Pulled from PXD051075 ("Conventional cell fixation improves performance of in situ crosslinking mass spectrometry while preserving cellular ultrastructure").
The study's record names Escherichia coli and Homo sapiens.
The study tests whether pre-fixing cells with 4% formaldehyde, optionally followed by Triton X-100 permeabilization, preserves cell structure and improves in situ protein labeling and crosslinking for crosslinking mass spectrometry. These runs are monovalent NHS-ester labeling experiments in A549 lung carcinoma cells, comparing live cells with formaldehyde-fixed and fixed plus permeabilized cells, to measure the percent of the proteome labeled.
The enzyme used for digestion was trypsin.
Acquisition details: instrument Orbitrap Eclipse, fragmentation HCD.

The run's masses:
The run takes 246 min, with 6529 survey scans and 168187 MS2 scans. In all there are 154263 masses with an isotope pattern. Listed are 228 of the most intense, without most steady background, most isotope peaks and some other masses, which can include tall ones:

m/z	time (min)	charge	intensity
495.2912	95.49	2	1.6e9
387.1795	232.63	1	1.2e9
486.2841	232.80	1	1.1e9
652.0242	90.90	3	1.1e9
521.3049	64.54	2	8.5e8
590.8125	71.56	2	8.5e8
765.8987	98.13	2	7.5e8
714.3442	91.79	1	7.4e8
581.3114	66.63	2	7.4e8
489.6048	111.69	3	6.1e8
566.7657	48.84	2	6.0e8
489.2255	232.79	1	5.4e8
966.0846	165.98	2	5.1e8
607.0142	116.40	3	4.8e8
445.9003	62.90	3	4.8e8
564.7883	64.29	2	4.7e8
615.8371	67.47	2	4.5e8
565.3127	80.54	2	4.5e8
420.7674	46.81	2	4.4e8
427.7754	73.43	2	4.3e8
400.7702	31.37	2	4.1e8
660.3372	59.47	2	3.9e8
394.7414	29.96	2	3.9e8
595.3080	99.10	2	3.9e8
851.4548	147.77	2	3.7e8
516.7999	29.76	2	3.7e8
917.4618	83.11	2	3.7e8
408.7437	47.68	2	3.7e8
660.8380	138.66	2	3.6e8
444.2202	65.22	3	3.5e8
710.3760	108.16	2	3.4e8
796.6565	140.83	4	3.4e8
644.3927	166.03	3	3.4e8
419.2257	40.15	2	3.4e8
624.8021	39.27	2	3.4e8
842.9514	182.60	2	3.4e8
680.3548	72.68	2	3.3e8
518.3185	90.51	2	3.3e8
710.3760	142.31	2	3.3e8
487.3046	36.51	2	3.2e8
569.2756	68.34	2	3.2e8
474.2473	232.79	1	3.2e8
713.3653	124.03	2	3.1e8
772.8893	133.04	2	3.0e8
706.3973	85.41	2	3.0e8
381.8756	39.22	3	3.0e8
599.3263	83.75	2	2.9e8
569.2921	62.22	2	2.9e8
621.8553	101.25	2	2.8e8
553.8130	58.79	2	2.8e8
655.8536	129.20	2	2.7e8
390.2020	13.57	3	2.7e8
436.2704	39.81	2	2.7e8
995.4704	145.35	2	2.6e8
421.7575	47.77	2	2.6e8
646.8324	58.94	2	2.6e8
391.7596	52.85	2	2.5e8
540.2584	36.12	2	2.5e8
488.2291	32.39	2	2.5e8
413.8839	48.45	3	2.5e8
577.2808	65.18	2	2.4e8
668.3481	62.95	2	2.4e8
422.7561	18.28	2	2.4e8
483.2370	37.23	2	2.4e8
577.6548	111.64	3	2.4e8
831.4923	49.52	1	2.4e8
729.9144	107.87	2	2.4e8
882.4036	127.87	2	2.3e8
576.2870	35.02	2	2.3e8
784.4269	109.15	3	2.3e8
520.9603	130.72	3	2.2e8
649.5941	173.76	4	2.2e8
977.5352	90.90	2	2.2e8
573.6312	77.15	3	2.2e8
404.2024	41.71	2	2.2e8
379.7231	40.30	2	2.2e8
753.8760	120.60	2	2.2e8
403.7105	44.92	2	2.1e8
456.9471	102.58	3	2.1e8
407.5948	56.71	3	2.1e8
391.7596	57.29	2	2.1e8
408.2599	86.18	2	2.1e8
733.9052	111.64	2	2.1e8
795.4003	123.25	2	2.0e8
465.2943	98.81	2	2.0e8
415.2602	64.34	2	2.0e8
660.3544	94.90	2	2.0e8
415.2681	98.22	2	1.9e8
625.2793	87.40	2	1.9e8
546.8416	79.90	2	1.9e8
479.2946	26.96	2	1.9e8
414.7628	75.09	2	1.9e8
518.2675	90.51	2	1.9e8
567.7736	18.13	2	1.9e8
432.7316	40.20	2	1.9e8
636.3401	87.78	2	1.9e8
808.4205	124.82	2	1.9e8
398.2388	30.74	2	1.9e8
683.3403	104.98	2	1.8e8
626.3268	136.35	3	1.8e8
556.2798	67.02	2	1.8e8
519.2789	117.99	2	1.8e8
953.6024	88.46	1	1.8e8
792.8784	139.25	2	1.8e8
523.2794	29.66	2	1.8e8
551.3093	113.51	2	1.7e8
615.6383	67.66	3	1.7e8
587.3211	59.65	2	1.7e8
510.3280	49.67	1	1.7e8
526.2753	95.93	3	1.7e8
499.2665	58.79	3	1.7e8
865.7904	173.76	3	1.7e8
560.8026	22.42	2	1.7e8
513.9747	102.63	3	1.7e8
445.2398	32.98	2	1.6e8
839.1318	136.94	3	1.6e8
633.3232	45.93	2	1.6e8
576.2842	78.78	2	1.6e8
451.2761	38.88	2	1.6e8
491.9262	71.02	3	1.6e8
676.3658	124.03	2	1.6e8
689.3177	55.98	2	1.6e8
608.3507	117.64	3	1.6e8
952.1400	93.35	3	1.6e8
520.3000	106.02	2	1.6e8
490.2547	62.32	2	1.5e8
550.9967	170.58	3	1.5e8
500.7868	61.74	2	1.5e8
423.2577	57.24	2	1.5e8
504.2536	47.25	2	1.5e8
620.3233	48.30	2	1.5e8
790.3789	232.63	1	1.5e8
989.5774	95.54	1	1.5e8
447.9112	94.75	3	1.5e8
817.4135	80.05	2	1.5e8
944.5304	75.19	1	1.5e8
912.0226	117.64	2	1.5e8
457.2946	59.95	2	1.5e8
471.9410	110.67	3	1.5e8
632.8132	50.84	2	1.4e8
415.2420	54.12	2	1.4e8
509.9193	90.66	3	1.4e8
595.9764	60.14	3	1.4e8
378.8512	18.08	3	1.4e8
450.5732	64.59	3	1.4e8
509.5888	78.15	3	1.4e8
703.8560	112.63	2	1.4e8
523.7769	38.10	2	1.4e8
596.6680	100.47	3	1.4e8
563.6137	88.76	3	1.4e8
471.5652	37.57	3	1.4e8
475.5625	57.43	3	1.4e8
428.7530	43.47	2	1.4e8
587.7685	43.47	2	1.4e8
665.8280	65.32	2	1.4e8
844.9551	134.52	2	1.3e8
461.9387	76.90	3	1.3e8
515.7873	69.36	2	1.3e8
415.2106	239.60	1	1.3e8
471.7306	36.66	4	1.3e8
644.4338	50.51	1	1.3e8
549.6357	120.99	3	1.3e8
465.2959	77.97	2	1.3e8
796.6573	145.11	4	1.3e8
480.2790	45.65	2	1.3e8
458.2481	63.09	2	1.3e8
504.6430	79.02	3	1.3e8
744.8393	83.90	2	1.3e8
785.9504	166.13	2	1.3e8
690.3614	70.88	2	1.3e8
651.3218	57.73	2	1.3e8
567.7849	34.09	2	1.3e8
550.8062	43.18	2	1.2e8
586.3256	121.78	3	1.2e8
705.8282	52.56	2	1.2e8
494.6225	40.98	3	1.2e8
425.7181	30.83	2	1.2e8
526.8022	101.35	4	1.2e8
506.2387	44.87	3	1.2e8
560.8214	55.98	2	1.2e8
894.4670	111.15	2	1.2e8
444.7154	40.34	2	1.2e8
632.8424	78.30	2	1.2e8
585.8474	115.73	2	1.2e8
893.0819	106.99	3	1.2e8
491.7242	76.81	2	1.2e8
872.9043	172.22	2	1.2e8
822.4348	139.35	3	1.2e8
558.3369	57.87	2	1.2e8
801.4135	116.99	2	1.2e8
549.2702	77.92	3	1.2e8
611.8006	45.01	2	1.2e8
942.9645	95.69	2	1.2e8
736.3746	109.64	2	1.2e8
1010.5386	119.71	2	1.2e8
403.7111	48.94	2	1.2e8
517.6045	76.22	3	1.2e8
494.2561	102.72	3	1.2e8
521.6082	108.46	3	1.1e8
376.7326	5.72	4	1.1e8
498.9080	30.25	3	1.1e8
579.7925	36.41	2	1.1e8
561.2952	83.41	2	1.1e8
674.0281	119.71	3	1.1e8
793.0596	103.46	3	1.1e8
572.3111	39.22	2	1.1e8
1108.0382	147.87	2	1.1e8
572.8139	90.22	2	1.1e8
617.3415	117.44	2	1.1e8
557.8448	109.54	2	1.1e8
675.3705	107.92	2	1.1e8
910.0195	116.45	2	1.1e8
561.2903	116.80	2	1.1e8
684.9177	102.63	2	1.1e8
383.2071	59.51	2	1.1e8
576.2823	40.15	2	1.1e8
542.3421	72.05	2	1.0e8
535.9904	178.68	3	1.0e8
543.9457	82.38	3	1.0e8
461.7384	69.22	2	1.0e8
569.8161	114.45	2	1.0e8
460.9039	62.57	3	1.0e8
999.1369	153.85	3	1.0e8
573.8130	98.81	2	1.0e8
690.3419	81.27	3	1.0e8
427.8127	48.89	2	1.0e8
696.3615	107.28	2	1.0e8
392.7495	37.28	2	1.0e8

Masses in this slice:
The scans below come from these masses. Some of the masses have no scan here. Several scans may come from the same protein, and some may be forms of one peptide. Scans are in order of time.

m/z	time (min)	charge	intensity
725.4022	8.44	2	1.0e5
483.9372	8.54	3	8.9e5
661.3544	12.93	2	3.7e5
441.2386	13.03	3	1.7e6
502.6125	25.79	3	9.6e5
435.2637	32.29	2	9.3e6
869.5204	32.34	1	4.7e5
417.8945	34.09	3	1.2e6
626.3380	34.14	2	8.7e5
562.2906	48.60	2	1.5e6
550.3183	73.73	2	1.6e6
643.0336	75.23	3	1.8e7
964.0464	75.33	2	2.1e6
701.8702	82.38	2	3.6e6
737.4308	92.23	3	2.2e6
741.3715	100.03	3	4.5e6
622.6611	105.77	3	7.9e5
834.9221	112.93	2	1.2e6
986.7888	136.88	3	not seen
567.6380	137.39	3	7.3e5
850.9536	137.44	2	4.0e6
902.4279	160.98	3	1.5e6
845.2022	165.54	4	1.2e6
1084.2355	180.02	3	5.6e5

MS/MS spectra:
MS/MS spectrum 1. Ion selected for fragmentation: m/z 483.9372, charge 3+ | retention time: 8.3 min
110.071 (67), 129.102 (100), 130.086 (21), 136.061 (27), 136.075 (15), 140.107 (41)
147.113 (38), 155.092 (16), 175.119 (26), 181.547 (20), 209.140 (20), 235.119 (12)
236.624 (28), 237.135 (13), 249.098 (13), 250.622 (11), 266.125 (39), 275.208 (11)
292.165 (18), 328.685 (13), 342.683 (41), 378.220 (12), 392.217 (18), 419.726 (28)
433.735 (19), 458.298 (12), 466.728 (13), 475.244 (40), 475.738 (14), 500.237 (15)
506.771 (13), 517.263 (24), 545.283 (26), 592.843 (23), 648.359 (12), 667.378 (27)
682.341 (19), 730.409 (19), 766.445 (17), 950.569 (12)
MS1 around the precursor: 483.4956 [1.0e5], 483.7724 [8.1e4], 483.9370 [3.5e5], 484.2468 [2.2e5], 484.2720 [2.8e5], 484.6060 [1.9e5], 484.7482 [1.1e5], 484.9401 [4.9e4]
First choice: HQPHK[Propionyl]VTQYKK
Posterior probability: 90%
Lower-ranked matches: n/a
Protein: Large ribosomal subunit protein eL42 (RPL36A, P83881) (or a close relative)
Assignments:
110.071 (67) (H immonium), 129.102 (100) (y1-H2O), 130.086 (21) (y1-NH3), 136.061 (27) (?), 136.075 (15) (Y immonium), 140.107 (41) (?)
147.113 (38) (y1), 155.092 (16) (?), 175.119 (26) (?), 181.547 (20) (?), 209.140 (20) (?), 235.119 (12) (int(PH))
236.624 (28) (?), 237.135 (13) (?), 249.098 (13) (b2-NH3), 250.622 (11) (b4²⁺), 266.125 (39) (b2), 275.208 (11) (y2)
292.165 (18) (int(YK)), 328.685 (13) (?), 342.683 (41) (b5²⁺), 378.220 (12) (?), 392.217 (18) (b6²⁺), 419.726 (28) (?)
433.735 (19) (b7-H2O²⁺), 458.298 (12) (?), 466.728 (13) (?), 475.244 (40) (?), 475.738 (14) (?), 500.237 (15) (b4)
506.771 (13) (b8²⁺), 517.263 (24) (?), 545.283 (26) (?), 592.843 (23) (y9²⁺), 648.359 (12) (y10-NH3²⁺), 667.378 (27) (y5)
682.341 (19) (?), 730.409 (19) (?), 766.445 (17) (y6), 950.569 (12) (y7)

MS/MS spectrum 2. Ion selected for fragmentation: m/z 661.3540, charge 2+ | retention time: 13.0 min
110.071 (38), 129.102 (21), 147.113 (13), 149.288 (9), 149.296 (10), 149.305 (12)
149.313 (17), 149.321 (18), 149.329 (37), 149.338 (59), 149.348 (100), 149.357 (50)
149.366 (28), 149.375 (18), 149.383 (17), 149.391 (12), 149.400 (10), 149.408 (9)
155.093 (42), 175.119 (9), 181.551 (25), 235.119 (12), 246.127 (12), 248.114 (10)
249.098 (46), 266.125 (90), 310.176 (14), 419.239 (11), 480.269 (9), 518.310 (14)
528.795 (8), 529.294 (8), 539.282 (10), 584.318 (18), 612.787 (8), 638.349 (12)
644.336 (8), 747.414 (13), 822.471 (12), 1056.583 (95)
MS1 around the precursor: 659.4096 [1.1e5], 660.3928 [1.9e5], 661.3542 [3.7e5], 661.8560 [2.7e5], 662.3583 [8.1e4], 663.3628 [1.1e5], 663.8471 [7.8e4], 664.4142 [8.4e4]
Against scan 1, this peptide measures about 128.10 Da lighter. Shared peaks include that scan's b2 and y1. Moved by the same mass, divided by the ion's charge: that scan's y5 to 539.28 (y4 here), y6 to 638.35 (y5 here), y7 to 822.47 (y6 here), y9²⁺ to 528.80 (y8²⁺ here).
First choice: HQPHK[Propionyl]VTQYK
Posterior probability: 90%
Lower-ranked matches: n/a
Protein: Large ribosomal subunit protein eL42 (RPL36A, P83881) (or a close relative)
Assignments:
110.071 (38) (H immonium), 129.102 (21) (y1-H2O), 147.113 (13) (y1), 149.288 (9) (?), 149.296 (10) (?), 149.305 (12) (?)
149.313 (17) (?), 149.321 (18) (?), 149.329 (37) (?), 149.338 (59) (?), 149.348 (100) (?), 149.357 (50) (?)
149.366 (28) (?), 149.375 (18) (?), 149.383 (17) (?), 149.391 (12) (?), 149.400 (10) (?), 149.408 (9) (?)
155.093 (42) (?), 175.119 (9) (?), 181.551 (25) (?), 235.119 (12) (?), 246.127 (12) (?), 248.114 (10) (b2-H2O)
249.098 (46) (b2-NH3), 266.125 (90) (b2), 310.176 (14) (y2), 419.239 (11) (int(PHK[Propionyl])), 480.269 (9) (y7²⁺), 518.310 (14) (int(PHK[Propionyl]V))
528.795 (8) (y8²⁺), 529.294 (8) (y8²⁺ M+1), 539.282 (10) (y4), 584.318 (18) (?), 612.787 (8) (?), 638.349 (12) (y5)
644.336 (8) (?), 747.414 (13) (int(PHK[Propionyl]VTQ)), 822.471 (12) (y6), 1056.583 (95) (y8)

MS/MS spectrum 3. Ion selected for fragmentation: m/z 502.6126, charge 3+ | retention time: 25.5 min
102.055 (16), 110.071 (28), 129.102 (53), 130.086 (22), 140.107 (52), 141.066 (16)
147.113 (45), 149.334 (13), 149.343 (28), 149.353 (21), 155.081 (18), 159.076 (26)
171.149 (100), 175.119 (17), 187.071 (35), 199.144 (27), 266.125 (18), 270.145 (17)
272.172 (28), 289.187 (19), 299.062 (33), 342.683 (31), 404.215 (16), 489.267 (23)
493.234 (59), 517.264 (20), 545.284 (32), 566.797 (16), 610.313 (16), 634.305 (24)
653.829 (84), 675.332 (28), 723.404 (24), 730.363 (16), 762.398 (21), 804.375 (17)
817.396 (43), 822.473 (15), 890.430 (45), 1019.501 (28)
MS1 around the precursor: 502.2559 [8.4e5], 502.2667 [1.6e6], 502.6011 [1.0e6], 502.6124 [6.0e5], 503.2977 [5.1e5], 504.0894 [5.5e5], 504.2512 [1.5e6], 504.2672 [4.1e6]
First choice: HQPHK[Propionyl]VTQYK[Propionyl]K
Posterior probability: 40%
Lower-ranked matches: n/a
Protein: Large ribosomal subunit protein eL42 (RPL36A, P83881) (or a close relative), if the peptide is right
Assignments:
102.055 (16) (?), 110.071 (28) (H immonium), 129.102 (53) (y1-H2O), 130.086 (22) (y1-NH3), 140.107 (52) (?), 141.066 (16) (?)
147.113 (45) (y1), 149.334 (13) (?), 149.343 (28) (?), 149.353 (21) (?), 155.081 (18) (?), 159.076 (26) (?)
171.149 (100) (?), 175.119 (17) (?), 187.071 (35) (?), 199.144 (27) (?), 266.125 (18) (b2), 270.145 (17) (?)
272.172 (28) (?), 289.187 (19) (?), 299.062 (33) (?), 342.683 (31) (b5²⁺), 404.215 (16) (?), 489.267 (23) (?)
493.234 (59) (?), 517.264 (20) (?), 545.284 (32) (?), 566.797 (16) (?), 610.313 (16) (?), 634.305 (24) (?)
653.829 (84) (?), 675.332 (28) (?), 723.404 (24) (y5), 730.363 (16) (?), 762.398 (21) (?), 804.375 (17) (?)
817.396 (43) (?), 822.473 (15) (y6), 890.430 (45) (?), 1019.501 (28) (?)

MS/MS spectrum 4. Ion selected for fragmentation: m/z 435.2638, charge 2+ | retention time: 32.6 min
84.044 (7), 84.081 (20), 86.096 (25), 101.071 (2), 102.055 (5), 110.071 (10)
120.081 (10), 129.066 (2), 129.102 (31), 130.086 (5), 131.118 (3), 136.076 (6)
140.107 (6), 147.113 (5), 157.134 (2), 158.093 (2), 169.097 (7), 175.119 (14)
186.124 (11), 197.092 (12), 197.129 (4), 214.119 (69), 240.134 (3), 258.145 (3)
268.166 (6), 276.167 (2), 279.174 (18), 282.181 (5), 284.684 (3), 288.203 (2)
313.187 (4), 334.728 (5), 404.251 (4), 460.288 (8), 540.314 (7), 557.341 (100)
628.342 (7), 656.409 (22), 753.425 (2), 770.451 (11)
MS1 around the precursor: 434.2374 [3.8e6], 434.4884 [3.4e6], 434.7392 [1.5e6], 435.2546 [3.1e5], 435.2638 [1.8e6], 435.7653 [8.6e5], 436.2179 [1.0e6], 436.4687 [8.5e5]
First choice: VNVPK[Propionyl]TR
Posterior probability: 90%
Lower-ranked matches: n/a
Protein: Large ribosomal subunit protein eL42 (RPL36A, P83881) (or a close relative)
Assignments:
84.044 (7) (?), 84.081 (20) (?), 86.096 (25) (?), 101.071 (2) (?), 102.055 (5) (?), 110.071 (10) (?)
120.081 (10) (?), 129.066 (2) (?), 129.102 (31) (?), 130.086 (5) (?), 131.118 (3) (?), 136.076 (6) (?)
140.107 (6) (?), 147.113 (5) (?), 157.134 (2) (?), 158.093 (2) (y1-NH3), 169.097 (7) (?), 175.119 (14) (y1)
186.124 (11) (a2), 197.092 (12) (b2-NH3), 197.129 (4) (int(VP)), 214.119 (69) (b2), 240.134 (3) (?), 258.145 (3) (?)
268.166 (6) (?), 276.167 (2) (y2), 279.174 (18) (y4²⁺), 282.181 (5) (int(PK[Propionyl])), 284.684 (3) (?), 288.203 (2) (?)
313.187 (4) (b3), 334.728 (5) (?), 404.251 (4) (?), 460.288 (8) (y3), 540.314 (7) (y4-NH3), 557.341 (100) (y4)
628.342 (7) (?), 656.409 (22) (y5), 753.425 (2) (y6-NH3), 770.451 (11) (y6)

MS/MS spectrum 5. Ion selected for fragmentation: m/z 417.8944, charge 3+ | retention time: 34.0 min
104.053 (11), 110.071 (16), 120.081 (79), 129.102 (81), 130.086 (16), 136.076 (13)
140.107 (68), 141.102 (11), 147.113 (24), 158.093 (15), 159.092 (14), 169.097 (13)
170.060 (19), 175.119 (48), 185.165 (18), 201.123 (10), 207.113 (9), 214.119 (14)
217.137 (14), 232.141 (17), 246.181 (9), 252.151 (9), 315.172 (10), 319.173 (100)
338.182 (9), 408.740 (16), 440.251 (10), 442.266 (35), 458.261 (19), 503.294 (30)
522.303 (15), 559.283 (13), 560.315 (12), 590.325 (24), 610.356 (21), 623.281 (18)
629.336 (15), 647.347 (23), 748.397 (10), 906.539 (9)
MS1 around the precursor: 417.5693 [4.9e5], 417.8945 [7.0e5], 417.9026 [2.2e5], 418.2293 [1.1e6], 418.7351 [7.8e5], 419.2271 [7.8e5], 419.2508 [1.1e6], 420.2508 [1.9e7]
First choice: KIESFGSK[Propionyl]SGR
Posterior probability: 90%
Lower-ranked matches: n/a
Protein: Peptidyl-prolyl cis-trans isomerase F, mitochondrial (PPIF, P30405)
Assignments:
104.053 (11) (?), 110.071 (16) (?), 120.081 (79) (F immonium), 129.102 (81) (?), 130.086 (16) (?), 136.076 (13) (?)
140.107 (68) (?), 141.102 (11) (?), 147.113 (24) (?), 158.093 (15) (y1-NH3), 159.092 (14) (?), 169.097 (13) (?)
170.060 (19) (?), 175.119 (48) (y1), 185.165 (18) (?), 201.123 (10) (?), 207.113 (9) (?), 214.119 (14) (?)
217.137 (14) (?), 232.141 (17) (y2), 246.181 (9) (?), 252.151 (9) (y4²⁺), 315.172 (10) (y6-H2O²⁺), 319.173 (100) (y3)
338.182 (9) (?), 408.740 (16) (?), 440.251 (10) (b4-H2O), 442.266 (35) (?), 458.261 (19) (b4), 503.294 (30) (y4)
522.303 (15) (?), 559.283 (13) (?), 560.315 (12) (?), 590.325 (24) (y5), 610.356 (21) (?), 623.281 (18) (?)
629.336 (15) (y6-H2O), 647.347 (23) (y6), 748.397 (10) (?), 906.539 (9) (?)

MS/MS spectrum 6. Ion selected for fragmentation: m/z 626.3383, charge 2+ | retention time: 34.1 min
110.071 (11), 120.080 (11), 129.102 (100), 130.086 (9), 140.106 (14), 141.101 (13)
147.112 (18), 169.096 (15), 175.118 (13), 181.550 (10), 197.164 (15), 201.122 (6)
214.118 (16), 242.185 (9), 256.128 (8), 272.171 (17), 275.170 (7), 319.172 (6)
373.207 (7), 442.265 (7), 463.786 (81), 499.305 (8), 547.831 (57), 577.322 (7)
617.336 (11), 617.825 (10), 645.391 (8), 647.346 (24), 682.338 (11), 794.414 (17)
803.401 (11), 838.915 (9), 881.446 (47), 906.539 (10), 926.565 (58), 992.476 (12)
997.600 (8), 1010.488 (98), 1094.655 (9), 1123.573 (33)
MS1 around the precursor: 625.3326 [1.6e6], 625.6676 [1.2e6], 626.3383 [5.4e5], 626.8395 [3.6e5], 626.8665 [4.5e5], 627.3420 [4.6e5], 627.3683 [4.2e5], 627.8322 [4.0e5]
The same neutral mass as scan 5, in a different charge state and at about the same time. The peaks in common include scan 5's y1, y3 and y6.
First choice: KIESFGSK[Propionyl]SGR
Posterior probability: 85%
Lower-ranked matches: n/a
Protein: Peptidyl-prolyl cis-trans isomerase F, mitochondrial (PPIF, P30405)
Assignments:
110.071 (11) (?), 120.080 (11) (F immonium), 129.102 (100) (?), 130.086 (9) (?), 140.106 (14) (?), 141.101 (13) (?)
147.112 (18) (?), 169.096 (15) (?), 175.118 (13) (y1), 181.550 (10) (?), 197.164 (15) (?), 201.122 (6) (?)
214.118 (16) (?), 242.185 (9) (b2), 256.128 (8) (?), 272.171 (17) (?), 275.170 (7) (?), 319.172 (6) (y3)
373.207 (7) (?), 442.265 (7) (?), 463.786 (81) (?), 499.305 (8) (?), 547.831 (57) (?), 577.322 (7) (?)
617.336 (11) (precursor-H2O²⁺), 617.825 (10) (precursor-NH3²⁺), 645.391 (8) (?), 647.346 (24) (y6), 682.338 (11) (?), 794.414 (17) (y7)
803.401 (11) (?), 838.915 (9) (?), 881.446 (47) (y8), 906.539 (10) (?), 926.565 (58) (?), 992.476 (12) (y9-H2O)
997.600 (8) (?), 1010.488 (98) (y9), 1094.655 (9) (?), 1123.573 (33) (y10)

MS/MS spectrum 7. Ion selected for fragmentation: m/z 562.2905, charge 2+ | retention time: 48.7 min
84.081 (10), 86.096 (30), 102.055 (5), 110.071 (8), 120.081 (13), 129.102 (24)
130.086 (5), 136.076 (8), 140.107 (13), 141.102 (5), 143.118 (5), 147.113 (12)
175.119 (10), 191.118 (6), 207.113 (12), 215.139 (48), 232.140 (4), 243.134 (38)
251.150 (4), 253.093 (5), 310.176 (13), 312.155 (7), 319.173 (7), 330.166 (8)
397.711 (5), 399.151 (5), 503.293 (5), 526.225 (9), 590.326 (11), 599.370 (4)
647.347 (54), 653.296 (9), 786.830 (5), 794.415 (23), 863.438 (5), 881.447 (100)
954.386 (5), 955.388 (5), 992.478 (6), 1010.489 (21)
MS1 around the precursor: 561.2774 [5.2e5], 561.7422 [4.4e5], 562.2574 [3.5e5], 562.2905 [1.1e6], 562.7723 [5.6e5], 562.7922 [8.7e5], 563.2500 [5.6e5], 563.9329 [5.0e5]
Compared with scan 5, the neutral mass is about 128.09 Da lighter. Shared peaks include that scan's y1, y2, y3, y4, y5 and y6. Shifted by that mass: that scan's b4 to 330.17 (b3 here).
First choice: IESFGSK[Propionyl]SGR
Posterior probability: 90%
Lower-ranked matches: n/a
Protein: Peptidyl-prolyl cis-trans isomerase F, mitochondrial (PPIF, P30405)
Assignments:
84.081 (10) (?), 86.096 (30) (L/I immonium), 102.055 (5) (E immonium), 110.071 (8) (?), 120.081 (13) (F immonium), 129.102 (24) (?)
130.086 (5) (?), 136.076 (8) (?), 140.107 (13) (?), 141.102 (5) (?), 143.118 (5) (?), 147.113 (12) (?)
175.119 (10) (y1), 191.118 (6) (?), 207.113 (12) (?), 215.139 (48) (a2), 232.140 (4) (y2), 243.134 (38) (b2)
251.150 (4) (?), 253.093 (5) (?), 310.176 (13) (?), 312.155 (7) (b3-H2O), 319.173 (7) (y3), 330.166 (8) (b3)
397.711 (5) (y7²⁺), 399.151 (5) (?), 503.293 (5) (y4), 526.225 (9) (?), 590.326 (11) (y5), 599.370 (4) (?)
647.347 (54) (y6), 653.296 (9) (?), 786.830 (5) (?), 794.415 (23) (y7), 863.438 (5) (y8-H2O), 881.447 (100) (y8)
954.386 (5) (?), 955.388 (5) (?), 992.478 (6) (y9-H2O), 1010.489 (21) (y9)

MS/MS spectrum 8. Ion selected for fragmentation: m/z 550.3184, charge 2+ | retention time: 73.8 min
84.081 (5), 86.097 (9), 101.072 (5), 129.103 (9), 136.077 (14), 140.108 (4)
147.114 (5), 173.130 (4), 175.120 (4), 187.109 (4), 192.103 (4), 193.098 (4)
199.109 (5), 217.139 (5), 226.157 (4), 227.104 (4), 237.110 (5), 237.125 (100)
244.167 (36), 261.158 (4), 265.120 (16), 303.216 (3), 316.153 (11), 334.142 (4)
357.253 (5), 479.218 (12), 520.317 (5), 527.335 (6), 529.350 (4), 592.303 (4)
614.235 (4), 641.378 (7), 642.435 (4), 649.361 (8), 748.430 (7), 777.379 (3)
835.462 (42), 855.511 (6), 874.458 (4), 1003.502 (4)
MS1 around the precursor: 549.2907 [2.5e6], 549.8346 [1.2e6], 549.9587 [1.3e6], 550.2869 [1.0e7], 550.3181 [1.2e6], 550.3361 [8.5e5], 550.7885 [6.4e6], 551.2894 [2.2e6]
First choice: MLTINPAK[Propionyl]R
Posterior probability: 35%
Lower-ranked matches: n/a
Protein: Calcium/calmodulin-dependent protein kinase type II subunit delta (CAMK2D, Q13557) (or a close relative), if the peptide is right
Assignments:
84.081 (5) (?), 86.097 (9) (L/I immonium), 101.072 (5) (?), 129.103 (9) (?), 136.077 (14) (?), 140.108 (4) (?)
147.114 (5) (?), 173.130 (4) (?), 175.120 (4) (y1), 187.109 (4) (?), 192.103 (4) (?), 193.098 (4) (?)
199.109 (5) (?), 217.139 (5) (a2), 226.157 (4) (?), 227.104 (4) (?), 237.110 (5) (?), 237.125 (100) (?)
244.167 (36) (?), 261.158 (4) (?), 265.120 (16) (?), 303.216 (3) (?), 316.153 (11) (?), 334.142 (4) (?)
357.253 (5) (?), 479.218 (12) (?), 520.317 (5) (?), 527.335 (6) (y4), 529.350 (4) (?), 592.303 (4) (?)
614.235 (4) (?), 641.378 (7) (y5), 642.435 (4) (?), 649.361 (8) (?), 748.430 (7) (?), 777.379 (3) (?)
835.462 (42) (?), 855.511 (6) (y7), 874.458 (4) (?), 1003.502 (4) (?)

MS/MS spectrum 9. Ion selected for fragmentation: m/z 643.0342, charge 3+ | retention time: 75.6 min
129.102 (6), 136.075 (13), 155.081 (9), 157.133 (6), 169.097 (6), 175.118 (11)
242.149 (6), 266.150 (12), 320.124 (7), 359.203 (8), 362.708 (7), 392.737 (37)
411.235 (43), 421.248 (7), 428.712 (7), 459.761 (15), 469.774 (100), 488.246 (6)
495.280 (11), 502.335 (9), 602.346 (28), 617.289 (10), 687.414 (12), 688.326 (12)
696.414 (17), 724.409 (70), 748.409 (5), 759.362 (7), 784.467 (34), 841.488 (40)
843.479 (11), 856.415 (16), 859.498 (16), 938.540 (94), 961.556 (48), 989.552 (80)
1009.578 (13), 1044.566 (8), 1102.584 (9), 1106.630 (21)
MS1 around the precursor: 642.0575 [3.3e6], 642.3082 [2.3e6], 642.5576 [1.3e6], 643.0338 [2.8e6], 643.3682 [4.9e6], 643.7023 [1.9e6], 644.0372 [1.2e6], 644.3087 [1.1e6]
First choice: LQSRPAAPPAPGPGQLTLR
Posterior probability: 99%
Lower-ranked matches: n/a
Protein: Synaptic vesicle membrane protein VAT-1 homolog (VAT1, Q99536)
Assignments:
129.102 (6) (?), 136.075 (13) (?), 155.081 (9) (int(PG)), 157.133 (6) (?), 169.097 (6) (int(PA)), 175.118 (11) (y1)
242.149 (6) (b2), 266.150 (12) (int(APP)), 320.124 (7) (?), 359.203 (8) (?), 362.708 (7) (b7²⁺), 392.737 (37) (y7²⁺)
411.235 (43) (b8²⁺), 421.248 (7) (y8²⁺), 428.712 (7) (?), 459.761 (15) (b9²⁺), 469.774 (100) (y9²⁺), 488.246 (6) (?)
495.280 (11) (b10²⁺), 502.335 (9) (y4), 602.346 (28) (y12²⁺), 617.289 (10) (?), 687.414 (12) (y6), 688.326 (12) (?)
696.414 (17) (a7), 724.409 (70) (b7), 748.409 (5) (?), 759.362 (7) (?), 784.467 (34) (y7), 841.488 (40) (y8)
843.479 (11) (y17²⁺), 856.415 (16) (?), 859.498 (16) (?), 938.540 (94) (y9), 961.556 (48) (a10), 989.552 (80) (b10)
1009.578 (13) (y10), 1044.566 (8) (?), 1102.584 (9) (?), 1106.630 (21) (y11)

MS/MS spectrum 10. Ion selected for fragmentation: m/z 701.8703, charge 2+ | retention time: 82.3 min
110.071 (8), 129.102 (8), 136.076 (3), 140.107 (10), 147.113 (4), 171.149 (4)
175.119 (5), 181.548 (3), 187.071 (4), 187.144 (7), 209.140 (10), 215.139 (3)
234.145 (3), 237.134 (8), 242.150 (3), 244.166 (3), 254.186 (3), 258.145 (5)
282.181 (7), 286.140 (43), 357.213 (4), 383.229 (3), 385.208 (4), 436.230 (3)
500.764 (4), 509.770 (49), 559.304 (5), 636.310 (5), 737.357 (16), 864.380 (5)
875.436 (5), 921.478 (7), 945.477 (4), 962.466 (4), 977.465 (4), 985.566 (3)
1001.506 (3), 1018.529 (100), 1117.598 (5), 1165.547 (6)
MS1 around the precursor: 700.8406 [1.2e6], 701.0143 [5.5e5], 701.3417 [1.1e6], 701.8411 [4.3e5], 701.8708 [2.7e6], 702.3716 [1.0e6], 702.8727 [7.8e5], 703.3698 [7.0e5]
First choice: ADVVPK[Propionyl]TAENFR
Posterior probability: 90%
Lower-ranked matches: n/a
Protein: Peptidyl-prolyl cis-trans isomerase F, mitochondrial (PPIF, P30405) (or a close relative)
Assignments:
110.071 (8) (?), 129.102 (8) (?), 136.076 (3) (?), 140.107 (10) (?), 147.113 (4) (?), 171.149 (4) (?)
175.119 (5) (y1), 181.548 (3) (?), 187.071 (4) (b2), 187.144 (7) (?), 209.140 (10) (?), 215.139 (3) (?)
234.145 (3) (?), 237.134 (8) (?), 242.150 (3) (?), 244.166 (3) (?), 254.186 (3) (int(PK[Propionyl]-CO)), 258.145 (5) (a3)
282.181 (7) (int(PK[Propionyl])), 286.140 (43) (b3), 357.213 (4) (a4), 383.229 (3) (int(PK[Propionyl]T)), 385.208 (4) (b4), 436.230 (3) (y3)
500.764 (4) (y8-H2O²⁺), 509.770 (49) (y8²⁺), 559.304 (5) (y9²⁺), 636.310 (5) (y5), 737.357 (16) (y6), 864.380 (5) (?)
875.436 (5) (?), 921.478 (7) (y7), 945.477 (4) (?), 962.466 (4) (?), 977.465 (4) (?), 985.566 (3) (?)
1001.506 (3) (y8-NH3), 1018.529 (100) (y8), 1117.598 (5) (y9), 1165.547 (6) (?)

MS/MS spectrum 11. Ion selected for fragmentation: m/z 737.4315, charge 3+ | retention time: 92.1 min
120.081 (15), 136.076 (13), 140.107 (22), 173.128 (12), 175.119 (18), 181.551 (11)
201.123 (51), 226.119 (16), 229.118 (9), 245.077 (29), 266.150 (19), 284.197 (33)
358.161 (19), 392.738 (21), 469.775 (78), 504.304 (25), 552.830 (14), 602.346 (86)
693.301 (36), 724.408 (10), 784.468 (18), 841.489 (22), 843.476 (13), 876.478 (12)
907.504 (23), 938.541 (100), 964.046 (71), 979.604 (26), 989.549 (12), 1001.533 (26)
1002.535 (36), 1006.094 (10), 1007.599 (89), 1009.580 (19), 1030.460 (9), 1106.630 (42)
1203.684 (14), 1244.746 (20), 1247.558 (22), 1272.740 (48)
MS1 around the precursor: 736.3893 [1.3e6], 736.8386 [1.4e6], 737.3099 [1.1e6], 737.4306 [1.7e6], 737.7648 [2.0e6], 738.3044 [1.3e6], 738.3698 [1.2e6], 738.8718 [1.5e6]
Compared with scan 9, this peptide measures about 283.19 Da heavier. Recurring here: scan 9's y7²⁺, y8, y9, y9²⁺, y10, y11, y12²⁺ and y17²⁺. Shifted by that mass, divided by the ion's charge: that scan's b7 to 1007.60 (b9 here), b7²⁺ to 504.30 (b9²⁺ here), b8²⁺ to 552.83 (b10²⁺ here), b10 to 1272.74 (b12 here).
First choice: VK[Propionyl]LQSRPAAPPAPGPGQLTLR
Posterior probability: 90%
Lower-ranked matches: n/a
Protein: Synaptic vesicle membrane protein VAT-1 homolog (VAT1, Q99536)
Assignments:
120.081 (15) (?), 136.076 (13) (?), 140.107 (22) (?), 173.128 (12) (?), 175.119 (18) (y1), 181.551 (11) (?)
201.123 (51) (?), 226.119 (16) (int(APG)), 229.118 (9) (?), 245.077 (29) (?), 266.150 (19) (int(APP)), 284.197 (33) (b2)
358.161 (19) (?), 392.738 (21) (y7²⁺), 469.775 (78) (y9²⁺), 504.304 (25) (b9²⁺), 552.830 (14) (b10²⁺), 602.346 (86) (y12²⁺)
693.301 (36) (?), 724.408 (10) (?), 784.468 (18) (y7), 841.489 (22) (y8), 843.476 (13) (y17²⁺), 876.478 (12) (?)
907.504 (23) (y18²⁺), 938.541 (100) (y9), 964.046 (71) (y19²⁺), 979.604 (26) (a9), 989.549 (12) (?), 1001.533 (26) (?)
1002.535 (36) (?), 1006.094 (10) (?), 1007.599 (89) (b9), 1009.580 (19) (y10), 1030.460 (9) (?), 1106.630 (42) (y11)
1203.684 (14) (y12), 1244.746 (20) (a12), 1247.558 (22) (?), 1272.740 (48) (b12)

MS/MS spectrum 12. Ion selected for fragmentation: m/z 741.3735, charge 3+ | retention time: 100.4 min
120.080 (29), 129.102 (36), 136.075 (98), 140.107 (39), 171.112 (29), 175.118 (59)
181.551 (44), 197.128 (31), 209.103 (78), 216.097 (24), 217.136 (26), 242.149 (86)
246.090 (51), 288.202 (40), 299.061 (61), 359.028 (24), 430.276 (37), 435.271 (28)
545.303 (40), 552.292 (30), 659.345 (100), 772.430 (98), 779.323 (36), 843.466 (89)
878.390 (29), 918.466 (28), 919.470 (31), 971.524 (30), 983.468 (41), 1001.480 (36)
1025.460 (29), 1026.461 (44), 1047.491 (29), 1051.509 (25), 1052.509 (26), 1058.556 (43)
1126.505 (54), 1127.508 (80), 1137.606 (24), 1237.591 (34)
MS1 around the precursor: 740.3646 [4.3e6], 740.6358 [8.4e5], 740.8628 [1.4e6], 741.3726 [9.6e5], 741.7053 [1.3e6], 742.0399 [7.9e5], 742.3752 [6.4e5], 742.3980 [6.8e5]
First choice: AHPVFYQGTYSQALNDAK[Propionyl]R
Posterior probability: 90%
Lower-ranked matches: n/a
Protein: FAS-associated factor 2 (FAF2, Q96CS3)
Assignments:
120.080 (29) (F immonium), 129.102 (36) (?), 136.075 (98) (Y immonium), 140.107 (39) (?), 171.112 (29) (?), 175.118 (59) (y1)
181.551 (44) (?), 197.128 (31) (int(PV)), 209.103 (78) (b2), 216.097 (24) (int(SQ)), 217.136 (26) (?), 242.149 (86) (?)
246.090 (51) (?), 288.202 (40) (?), 299.061 (61) (?), 359.028 (24) (?), 430.276 (37) (y3), 435.271 (28) (?)
545.303 (40) (y4), 552.292 (30) (b5), 659.345 (100) (y5), 772.430 (98) (y6), 779.323 (36) (?), 843.466 (89) (y7)
878.390 (29) (?), 918.466 (28) (?), 919.470 (31) (?), 971.524 (30) (y8), 983.468 (41) (b9-H2O), 1001.480 (36) (b9)
1025.460 (29) (?), 1026.461 (44) (?), 1047.491 (29) (?), 1051.509 (25) (?), 1052.509 (26) (?), 1058.556 (43) (y9)
1126.505 (54) (?), 1127.508 (80) (?), 1137.606 (24) (?), 1237.591 (34) (?)

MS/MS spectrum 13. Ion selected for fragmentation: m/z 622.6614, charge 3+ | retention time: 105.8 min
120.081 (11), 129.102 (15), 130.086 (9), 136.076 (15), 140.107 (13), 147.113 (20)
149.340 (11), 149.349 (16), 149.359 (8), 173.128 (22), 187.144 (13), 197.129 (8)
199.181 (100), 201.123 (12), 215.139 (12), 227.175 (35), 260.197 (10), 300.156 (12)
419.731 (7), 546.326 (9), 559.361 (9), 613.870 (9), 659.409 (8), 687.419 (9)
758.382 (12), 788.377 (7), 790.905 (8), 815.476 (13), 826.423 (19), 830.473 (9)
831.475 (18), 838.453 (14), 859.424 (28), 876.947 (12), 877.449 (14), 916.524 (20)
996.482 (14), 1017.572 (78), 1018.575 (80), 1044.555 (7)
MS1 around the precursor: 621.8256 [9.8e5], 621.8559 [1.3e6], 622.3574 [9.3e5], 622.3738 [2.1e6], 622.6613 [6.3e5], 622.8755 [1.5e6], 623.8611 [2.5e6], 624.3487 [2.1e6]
First choice: ITASEALK[Propionyl]HPWIC[Carbamidomethyl]QR
Posterior probability: 35%
Lower-ranked matches: n/a
Protein: Calcium/calmodulin-dependent protein kinase type II subunit delta (CAMK2D, Q13557), if the peptide is right
Assignments:
120.081 (11) (?), 129.102 (15) (?), 130.086 (9) (?), 136.076 (15) (?), 140.107 (13) (?), 147.113 (20) (?)
149.340 (11) (?), 149.349 (16) (?), 149.359 (8) (?), 173.128 (22) (?), 187.144 (13) (a2), 197.129 (8) (b2-H2O)
199.181 (100) (?), 201.123 (12) (?), 215.139 (12) (b2), 227.175 (35) (?), 260.197 (10) (?), 300.156 (12) (?)
419.731 (7) (?), 546.326 (9) (?), 559.361 (9) (?), 613.870 (9) (?), 659.409 (8) (?), 687.419 (9) (?)
758.382 (12) (?), 788.377 (7) (?), 790.905 (8) (y12²⁺), 815.476 (13) (?), 826.423 (19) (y13²⁺), 830.473 (9) (?)
831.475 (18) (?), 838.453 (14) (?), 859.424 (28) (y6), 876.947 (12) (y14²⁺), 877.449 (14) (y14²⁺ M+1), 916.524 (20) (?)
996.482 (14) (y7), 1017.572 (78) (?), 1018.575 (80) (?), 1044.555 (7) (?)

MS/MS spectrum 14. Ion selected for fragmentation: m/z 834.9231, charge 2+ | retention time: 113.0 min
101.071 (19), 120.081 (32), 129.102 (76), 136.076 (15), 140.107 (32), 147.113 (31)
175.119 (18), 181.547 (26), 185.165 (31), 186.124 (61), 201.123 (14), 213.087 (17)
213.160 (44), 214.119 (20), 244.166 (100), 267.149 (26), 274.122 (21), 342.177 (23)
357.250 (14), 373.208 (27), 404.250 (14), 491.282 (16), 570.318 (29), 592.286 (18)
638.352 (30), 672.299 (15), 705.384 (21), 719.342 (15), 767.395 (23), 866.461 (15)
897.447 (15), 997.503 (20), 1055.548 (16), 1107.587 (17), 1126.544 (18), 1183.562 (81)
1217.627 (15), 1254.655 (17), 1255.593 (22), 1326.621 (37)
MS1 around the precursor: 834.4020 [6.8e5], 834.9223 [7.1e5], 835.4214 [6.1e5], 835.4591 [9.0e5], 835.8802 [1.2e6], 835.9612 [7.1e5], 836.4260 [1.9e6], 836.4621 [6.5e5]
First choice: ASQQFC[Carbamidomethyl]YTNVLIPK
Posterior probability: 90%
Lower-ranked matches: n/a
Protein: Nuclear envelope integral membrane protein 1 (NEMP1, O14524)
Assignments:
101.071 (19) (Q immonium), 120.081 (32) (F immonium), 129.102 (76) (y1-H2O), 136.076 (15) (Y immonium), 140.107 (32) (?), 147.113 (31) (y1)
175.119 (18) (?), 181.547 (26) (?), 185.165 (31) (?), 186.124 (61) (?), 201.123 (14) (?), 213.087 (17) (?)
213.160 (44) (?), 214.119 (20) (?), 244.166 (100) (y2), 267.149 (26) (?), 274.122 (21) (?), 342.177 (23) (?)
357.250 (14) (y3), 373.208 (27) (?), 404.250 (14) (?), 491.282 (16) (?), 570.318 (29) (?), 592.286 (18) (?)
638.352 (30) (?), 672.299 (15) (?), 705.384 (21) (?), 719.342 (15) (?), 767.395 (23) (?), 866.461 (15) (?)
897.447 (15) (?), 997.503 (20) (?), 1055.548 (16) (?), 1107.587 (17) (y9), 1126.544 (18) (?), 1183.562 (81) (?)
1217.627 (15) (?), 1254.655 (17) (y10), 1255.593 (22) (?), 1326.621 (37) (?)

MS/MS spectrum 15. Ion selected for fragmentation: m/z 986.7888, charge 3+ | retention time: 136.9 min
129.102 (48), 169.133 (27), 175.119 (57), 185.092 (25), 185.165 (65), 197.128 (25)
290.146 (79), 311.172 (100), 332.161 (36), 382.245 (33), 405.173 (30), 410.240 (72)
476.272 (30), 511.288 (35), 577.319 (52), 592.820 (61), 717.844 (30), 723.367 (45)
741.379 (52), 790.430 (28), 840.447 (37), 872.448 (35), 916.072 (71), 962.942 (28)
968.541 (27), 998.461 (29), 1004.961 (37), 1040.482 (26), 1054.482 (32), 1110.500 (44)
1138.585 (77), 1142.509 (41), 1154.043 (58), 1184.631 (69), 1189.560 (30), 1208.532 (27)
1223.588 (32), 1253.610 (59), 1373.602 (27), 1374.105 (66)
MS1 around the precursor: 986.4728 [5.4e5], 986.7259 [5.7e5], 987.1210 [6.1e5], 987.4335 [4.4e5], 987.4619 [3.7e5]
First choice: VIPSFMC[Carbamidomethyl]QAGDFTNHNGTGGK[Carbamidomethyl]SIYGSR
Posterior probability: 30%
Lower-ranked matches: n/a
Protein: Peptidyl-prolyl cis-trans isomerase F, mitochondrial (PPIF, P30405), if the peptide is right
Assignments:
129.102 (48) (?), 169.133 (27) (?), 175.119 (57) (y1), 185.092 (25) (?), 185.165 (65) (a2), 197.128 (25) (?)
290.146 (79) (?), 311.172 (100) (?), 332.161 (36) (int(PSF)), 382.245 (33) (?), 405.173 (30) (?), 410.240 (72) (?)
476.272 (30) (?), 511.288 (35) (?), 577.319 (52) (?), 592.820 (61) (?), 717.844 (30) (?), 723.367 (45) (?)
741.379 (52) (?), 790.430 (28) (?), 840.447 (37) (?), 872.448 (35) (?), 916.072 (71) (y25³⁺), 962.942 (28) (y18²⁺)
968.541 (27) (?), 998.461 (29) (y19²⁺), 1004.961 (37) (?), 1040.482 (26) (?), 1054.482 (32) (?), 1110.500 (44) (?)
1138.585 (77) (?), 1142.509 (41) (y21²⁺), 1154.043 (58) (?), 1184.631 (69) (?), 1189.560 (30) (?), 1208.532 (27) (?)
1223.588 (32) (?), 1253.610 (59) (y12), 1373.602 (27) (y25²⁺), 1374.105 (66) (y25²⁺ M+1)

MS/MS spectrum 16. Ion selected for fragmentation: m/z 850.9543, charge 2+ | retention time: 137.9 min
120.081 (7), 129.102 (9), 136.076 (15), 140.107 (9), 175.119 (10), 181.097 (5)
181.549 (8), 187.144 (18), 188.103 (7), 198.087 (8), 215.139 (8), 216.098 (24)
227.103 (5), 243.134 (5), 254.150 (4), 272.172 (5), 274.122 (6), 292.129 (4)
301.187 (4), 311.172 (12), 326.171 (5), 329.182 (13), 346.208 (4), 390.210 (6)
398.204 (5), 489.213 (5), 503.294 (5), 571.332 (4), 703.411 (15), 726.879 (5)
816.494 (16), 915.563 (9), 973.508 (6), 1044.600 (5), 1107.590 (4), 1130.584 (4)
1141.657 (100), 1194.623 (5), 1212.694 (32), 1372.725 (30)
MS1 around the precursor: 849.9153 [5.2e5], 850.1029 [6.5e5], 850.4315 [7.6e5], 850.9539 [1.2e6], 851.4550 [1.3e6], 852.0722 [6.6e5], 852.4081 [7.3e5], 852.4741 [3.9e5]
First choice: NTLC[Carbamidomethyl]APEVISLINTR
Posterior probability: 99%
Lower-ranked matches: n/a
Protein: FAS-associated factor 2 (FAF2, Q96CS3)
Assignments:
120.081 (7) (?), 129.102 (9) (?), 136.076 (15) (?), 140.107 (9) (?), 175.119 (10) (y1), 181.097 (5) (?)
181.549 (8) (?), 187.144 (18) (int(TL-CO)), 188.103 (7) (a2), 198.087 (8) (b2-H2O), 215.139 (8) (int(TL)), 216.098 (24) (b2)
227.103 (5) (int(PE)), 243.134 (5) (?), 254.150 (4) (?), 272.172 (5) (?), 274.122 (6) (int(LC[Carbamidomethyl])), 292.129 (4) (?)
301.187 (4) (a3), 311.172 (12) (b3-H2O), 326.171 (5) (int(PEV)), 329.182 (13) (b3), 346.208 (4) (?), 390.210 (6) (y3)
398.204 (5) (?), 489.213 (5) (b4), 503.294 (5) (y4), 571.332 (4) (y10²⁺), 703.411 (15) (y6), 726.879 (5) (?)
816.494 (16) (y7), 915.563 (9) (y8), 973.508 (6) (?), 1044.600 (5) (y9), 1107.590 (4) (?), 1130.584 (4) (?)
1141.657 (100) (y10), 1194.623 (5) (?), 1212.694 (32) (y11), 1372.725 (30) (y12)

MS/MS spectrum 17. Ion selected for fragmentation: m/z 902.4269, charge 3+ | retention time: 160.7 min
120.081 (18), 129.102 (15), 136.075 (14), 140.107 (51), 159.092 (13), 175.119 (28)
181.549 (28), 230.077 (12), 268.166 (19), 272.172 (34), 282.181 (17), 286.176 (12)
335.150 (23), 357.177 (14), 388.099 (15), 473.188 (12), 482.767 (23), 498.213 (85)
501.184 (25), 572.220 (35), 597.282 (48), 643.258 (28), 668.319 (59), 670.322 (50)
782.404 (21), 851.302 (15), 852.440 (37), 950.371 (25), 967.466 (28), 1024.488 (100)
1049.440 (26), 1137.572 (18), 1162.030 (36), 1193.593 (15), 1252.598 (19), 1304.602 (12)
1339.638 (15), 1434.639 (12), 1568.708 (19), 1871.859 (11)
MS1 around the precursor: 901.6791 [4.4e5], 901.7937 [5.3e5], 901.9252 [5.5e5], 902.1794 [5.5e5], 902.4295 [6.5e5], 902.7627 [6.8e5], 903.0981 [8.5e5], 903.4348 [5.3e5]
First choice: DNPK[Propionyl]IVHAFDMEDLGDK[Propionyl]AVYC[Carbamidomethyl]R
Posterior probability: 90%
Lower-ranked matches: n/a
Protein: CDGSH iron-sulfur domain-containing protein 1 (CISD1, Q9NZ45)
Assignments:
120.081 (18) (F immonium), 129.102 (15) (?), 136.075 (14) (Y immonium), 140.107 (51) (?), 159.092 (13) (?), 175.119 (28) (y1)
181.549 (28) (?), 230.077 (12) (b2), 268.166 (19) (?), 272.172 (34) (?), 282.181 (17) (int(PK[Propionyl])), 286.176 (12) (?)
335.150 (23) (y2), 357.177 (14) (int(GDK[Propionyl])), 388.099 (15) (?), 473.188 (12) (?), 482.767 (23) (?), 498.213 (85) (y3)
501.184 (25) (?), 572.220 (35) (?), 597.282 (48) (y4), 643.258 (28) (?), 668.319 (59) (y5), 670.322 (50) (?)
782.404 (21) (?), 851.302 (15) (?), 852.440 (37) (y6), 950.371 (25) (?), 967.466 (28) (y7), 1024.488 (100) (y8)
1049.440 (26) (?), 1137.572 (18) (y9), 1162.030 (36) (?), 1193.593 (15) (b10), 1252.598 (19) (y10), 1304.602 (12) (?)
1339.638 (15) (?), 1434.639 (12) (?), 1568.708 (19) (b13), 1871.859 (11) (?)

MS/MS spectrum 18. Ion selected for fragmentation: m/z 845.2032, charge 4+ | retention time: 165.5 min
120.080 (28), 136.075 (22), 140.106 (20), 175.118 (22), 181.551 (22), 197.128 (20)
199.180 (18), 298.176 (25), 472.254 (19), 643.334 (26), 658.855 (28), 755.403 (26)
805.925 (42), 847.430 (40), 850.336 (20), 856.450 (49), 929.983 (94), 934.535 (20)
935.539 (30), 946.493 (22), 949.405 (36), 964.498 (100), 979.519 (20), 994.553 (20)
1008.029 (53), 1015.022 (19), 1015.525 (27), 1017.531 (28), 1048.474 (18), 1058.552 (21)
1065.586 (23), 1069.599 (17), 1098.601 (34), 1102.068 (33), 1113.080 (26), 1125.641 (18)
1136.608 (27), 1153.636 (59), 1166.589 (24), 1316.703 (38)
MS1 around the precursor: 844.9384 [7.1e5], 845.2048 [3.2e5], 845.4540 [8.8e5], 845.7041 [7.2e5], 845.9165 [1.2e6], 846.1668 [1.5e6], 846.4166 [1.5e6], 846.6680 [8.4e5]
First choice: QGLYDRLPPLPVTPGMEGAGVVIAVGEGVSDRK
Posterior probability: 60%
Lower-ranked matches: n/a
Protein: Synaptic vesicle membrane protein VAT-1 homolog (VAT1, Q99536), if the peptide is right
Assignments:
120.080 (28) (?), 136.075 (22) (Y immonium), 140.106 (20) (?), 175.118 (22) (?), 181.551 (22) (?), 197.128 (20) (?)
199.180 (18) (?), 298.176 (25) (int(PVT)), 472.254 (19) (b8²⁺), 643.334 (26) (y20³⁺), 658.855 (28) (?), 755.403 (26) (?)
805.925 (42) (?), 847.430 (40) (y8), 850.336 (20) (?), 856.450 (49) (?), 929.983 (94) (?), 934.535 (20) (?)
935.539 (30) (?), 946.493 (22) (y9), 949.405 (36) (?), 964.498 (100) (y20²⁺), 979.519 (20) (?), 994.553 (20) (?)
1008.029 (53) (?), 1015.022 (19) (y21²⁺), 1015.525 (27) (y21²⁺ M+1), 1017.531 (28) (y10), 1048.474 (18) (?), 1058.552 (21) (?)
1065.586 (23) (?), 1069.599 (17) (?), 1098.601 (34) (?), 1102.068 (33) (?), 1113.080 (26) (y23²⁺), 1125.641 (18) (a10)
1136.608 (27) (b10-NH3), 1153.636 (59) (b10), 1166.589 (24) (?), 1316.703 (38) (?)

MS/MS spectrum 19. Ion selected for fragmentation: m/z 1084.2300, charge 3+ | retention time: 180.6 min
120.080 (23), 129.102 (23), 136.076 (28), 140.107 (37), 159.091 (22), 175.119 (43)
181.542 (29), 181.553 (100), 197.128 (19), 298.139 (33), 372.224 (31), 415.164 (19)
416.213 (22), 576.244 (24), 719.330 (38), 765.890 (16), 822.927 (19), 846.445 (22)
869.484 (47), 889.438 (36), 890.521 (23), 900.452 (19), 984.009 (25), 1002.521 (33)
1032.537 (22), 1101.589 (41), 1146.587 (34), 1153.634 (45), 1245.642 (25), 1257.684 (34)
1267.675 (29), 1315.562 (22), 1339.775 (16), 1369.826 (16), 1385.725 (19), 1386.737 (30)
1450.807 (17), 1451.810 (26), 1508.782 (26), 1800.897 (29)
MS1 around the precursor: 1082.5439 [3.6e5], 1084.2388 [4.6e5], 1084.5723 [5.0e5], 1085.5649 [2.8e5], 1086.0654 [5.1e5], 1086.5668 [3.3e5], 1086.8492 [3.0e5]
First choice: QGLYDRLPPLPVTPGMEGAGVVIAVGEGVSDR via the M+1 peak
Posterior probability: 25%
Lower-ranked matches: n/a
Protein: Synaptic vesicle membrane protein VAT-1 homolog (VAT1, Q99536), if the peptide is right
Assignments:
120.080 (23) (?), 129.102 (23) (?), 136.076 (28) (Y immonium), 140.107 (37) (?), 159.091 (22) (?), 175.119 (43) (y1)
181.542 (29) (?), 181.553 (100) (?), 197.128 (19) (?), 298.139 (33) (?), 372.224 (31) (?), 415.164 (19) (int(PGME))
416.213 (22) (?), 576.244 (24) (?), 719.330 (38) (y7), 765.890 (16) (?), 822.927 (19) (?), 846.445 (22) (b7)
869.484 (47) (?), 889.438 (36) (y9), 890.521 (23) (?), 900.452 (19) (y19²⁺), 984.009 (25) (?), 1002.521 (33) (y10)
1032.537 (22) (?), 1101.589 (41) (y11), 1146.587 (34) (?), 1153.634 (45) (b10), 1245.642 (25) (?), 1257.684 (34) (y13)
1267.675 (29) (?), 1315.562 (22) (?), 1339.775 (16) (?), 1369.826 (16) (?), 1385.725 (19) (y15), 1386.737 (30) (y15 M+1)
1450.807 (17) (b13), 1451.810 (26) (b13 M+1), 1508.782 (26) (?), 1800.897 (29) (?)

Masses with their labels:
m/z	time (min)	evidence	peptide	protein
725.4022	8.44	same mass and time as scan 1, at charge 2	HQPHK[Propionyl]VTQYKK	RPL36A (or a close relative)
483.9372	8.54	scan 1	HQPHK[Propionyl]VTQYKK	RPL36A (or a close relative)
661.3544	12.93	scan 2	HQPHK[Propionyl]VTQYK	RPL36A (or a close relative)
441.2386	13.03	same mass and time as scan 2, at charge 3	HQPHK[Propionyl]VTQYK	RPL36A (or a close relative)
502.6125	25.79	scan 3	HQPHK[Propionyl]VTQYK[Propionyl]K (only a guess)	RPL36A (or a close relative), if the peptide is right
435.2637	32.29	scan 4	VNVPK[Propionyl]TR	RPL36A (or a close relative)
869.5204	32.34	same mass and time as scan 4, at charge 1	VNVPK[Propionyl]TR	RPL36A (or a close relative)
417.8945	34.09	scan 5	KIESFGSK[Propionyl]SGR	PPIF
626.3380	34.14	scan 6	KIESFGSK[Propionyl]SGR	PPIF
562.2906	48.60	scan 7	IESFGSK[Propionyl]SGR	PPIF
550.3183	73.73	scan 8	MLTINPAK[Propionyl]R (only a guess)	CAMK2D (or a close relative), if the peptide is right
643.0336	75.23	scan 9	LQSRPAAPPAPGPGQLTLR	VAT1
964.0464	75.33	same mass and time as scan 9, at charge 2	LQSRPAAPPAPGPGQLTLR	VAT1
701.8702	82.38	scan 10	ADVVPK[Propionyl]TAENFR	PPIF (or a close relative)
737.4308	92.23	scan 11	VK[Propionyl]LQSRPAAPPAPGPGQLTLR	VAT1
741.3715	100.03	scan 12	AHPVFYQGTYSQALNDAK[Propionyl]R	FAF2
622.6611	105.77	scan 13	ITASEALK[Propionyl]HPWIC[Carbamidomethyl]QR (only a guess)	CAMK2D, if the peptide is right
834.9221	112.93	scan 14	ASQQFC[Carbamidomethyl]YTNVLIPK	NEMP1
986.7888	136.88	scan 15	VIPSFMC[Carbamidomethyl]QAGDFTNHNGTGGK[Carbamidomethyl]SIYGSR (only a guess)	PPIF, if the peptide is right
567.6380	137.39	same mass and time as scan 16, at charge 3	NTLC[Carbamidomethyl]APEVISLINTR	FAF2
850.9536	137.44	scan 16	NTLC[Carbamidomethyl]APEVISLINTR	FAF2
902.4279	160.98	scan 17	DNPK[Propionyl]IVHAFDMEDLGDK[Propionyl]AVYC[Carbamidomethyl]R	CISD1
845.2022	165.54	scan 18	QGLYDRLPPLPVTPGMEGAGVVIAVGEGVSDRK (uncertain)	VAT1, if the peptide is right
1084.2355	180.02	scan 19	QGLYDRLPPLPVTPGMEGAGVVIAVGEGVSDR via the M+1 peak (only a guess)	VAT1, if the peptide is right

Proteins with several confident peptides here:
- Scans 1, 2 and 4: 3 peptides of Large ribosomal subunit protein eL42 (RPL36A, P83881). These scans cover residues 2-8 and 18-28 of its 106 residues. Each could also come from a close relative. Scan 3 may belong here too.
- Scans 5, 6, 7 and 10: 3 peptides of Peptidyl-prolyl cis-trans isomerase F, mitochondrial (PPIF, P30405). These scans cover residues 68-79 and 183-193 of its 207 residues. 1 of the peptides could also come from a close relative. Scan 15 may belong here too.
- Scans 9 and 11: 2 peptides of Synaptic vesicle membrane protein VAT-1 homolog (VAT1, Q99536). These scans cover residues 62-82 of its 393 residues. Scans 18 and 19 may belong here too.
- Scans 12 and 16: 2 peptides of FAS-associated factor 2 (FAF2, Q96CS3). These scans cover residues 150-168 and 191-205 of its 445 residues.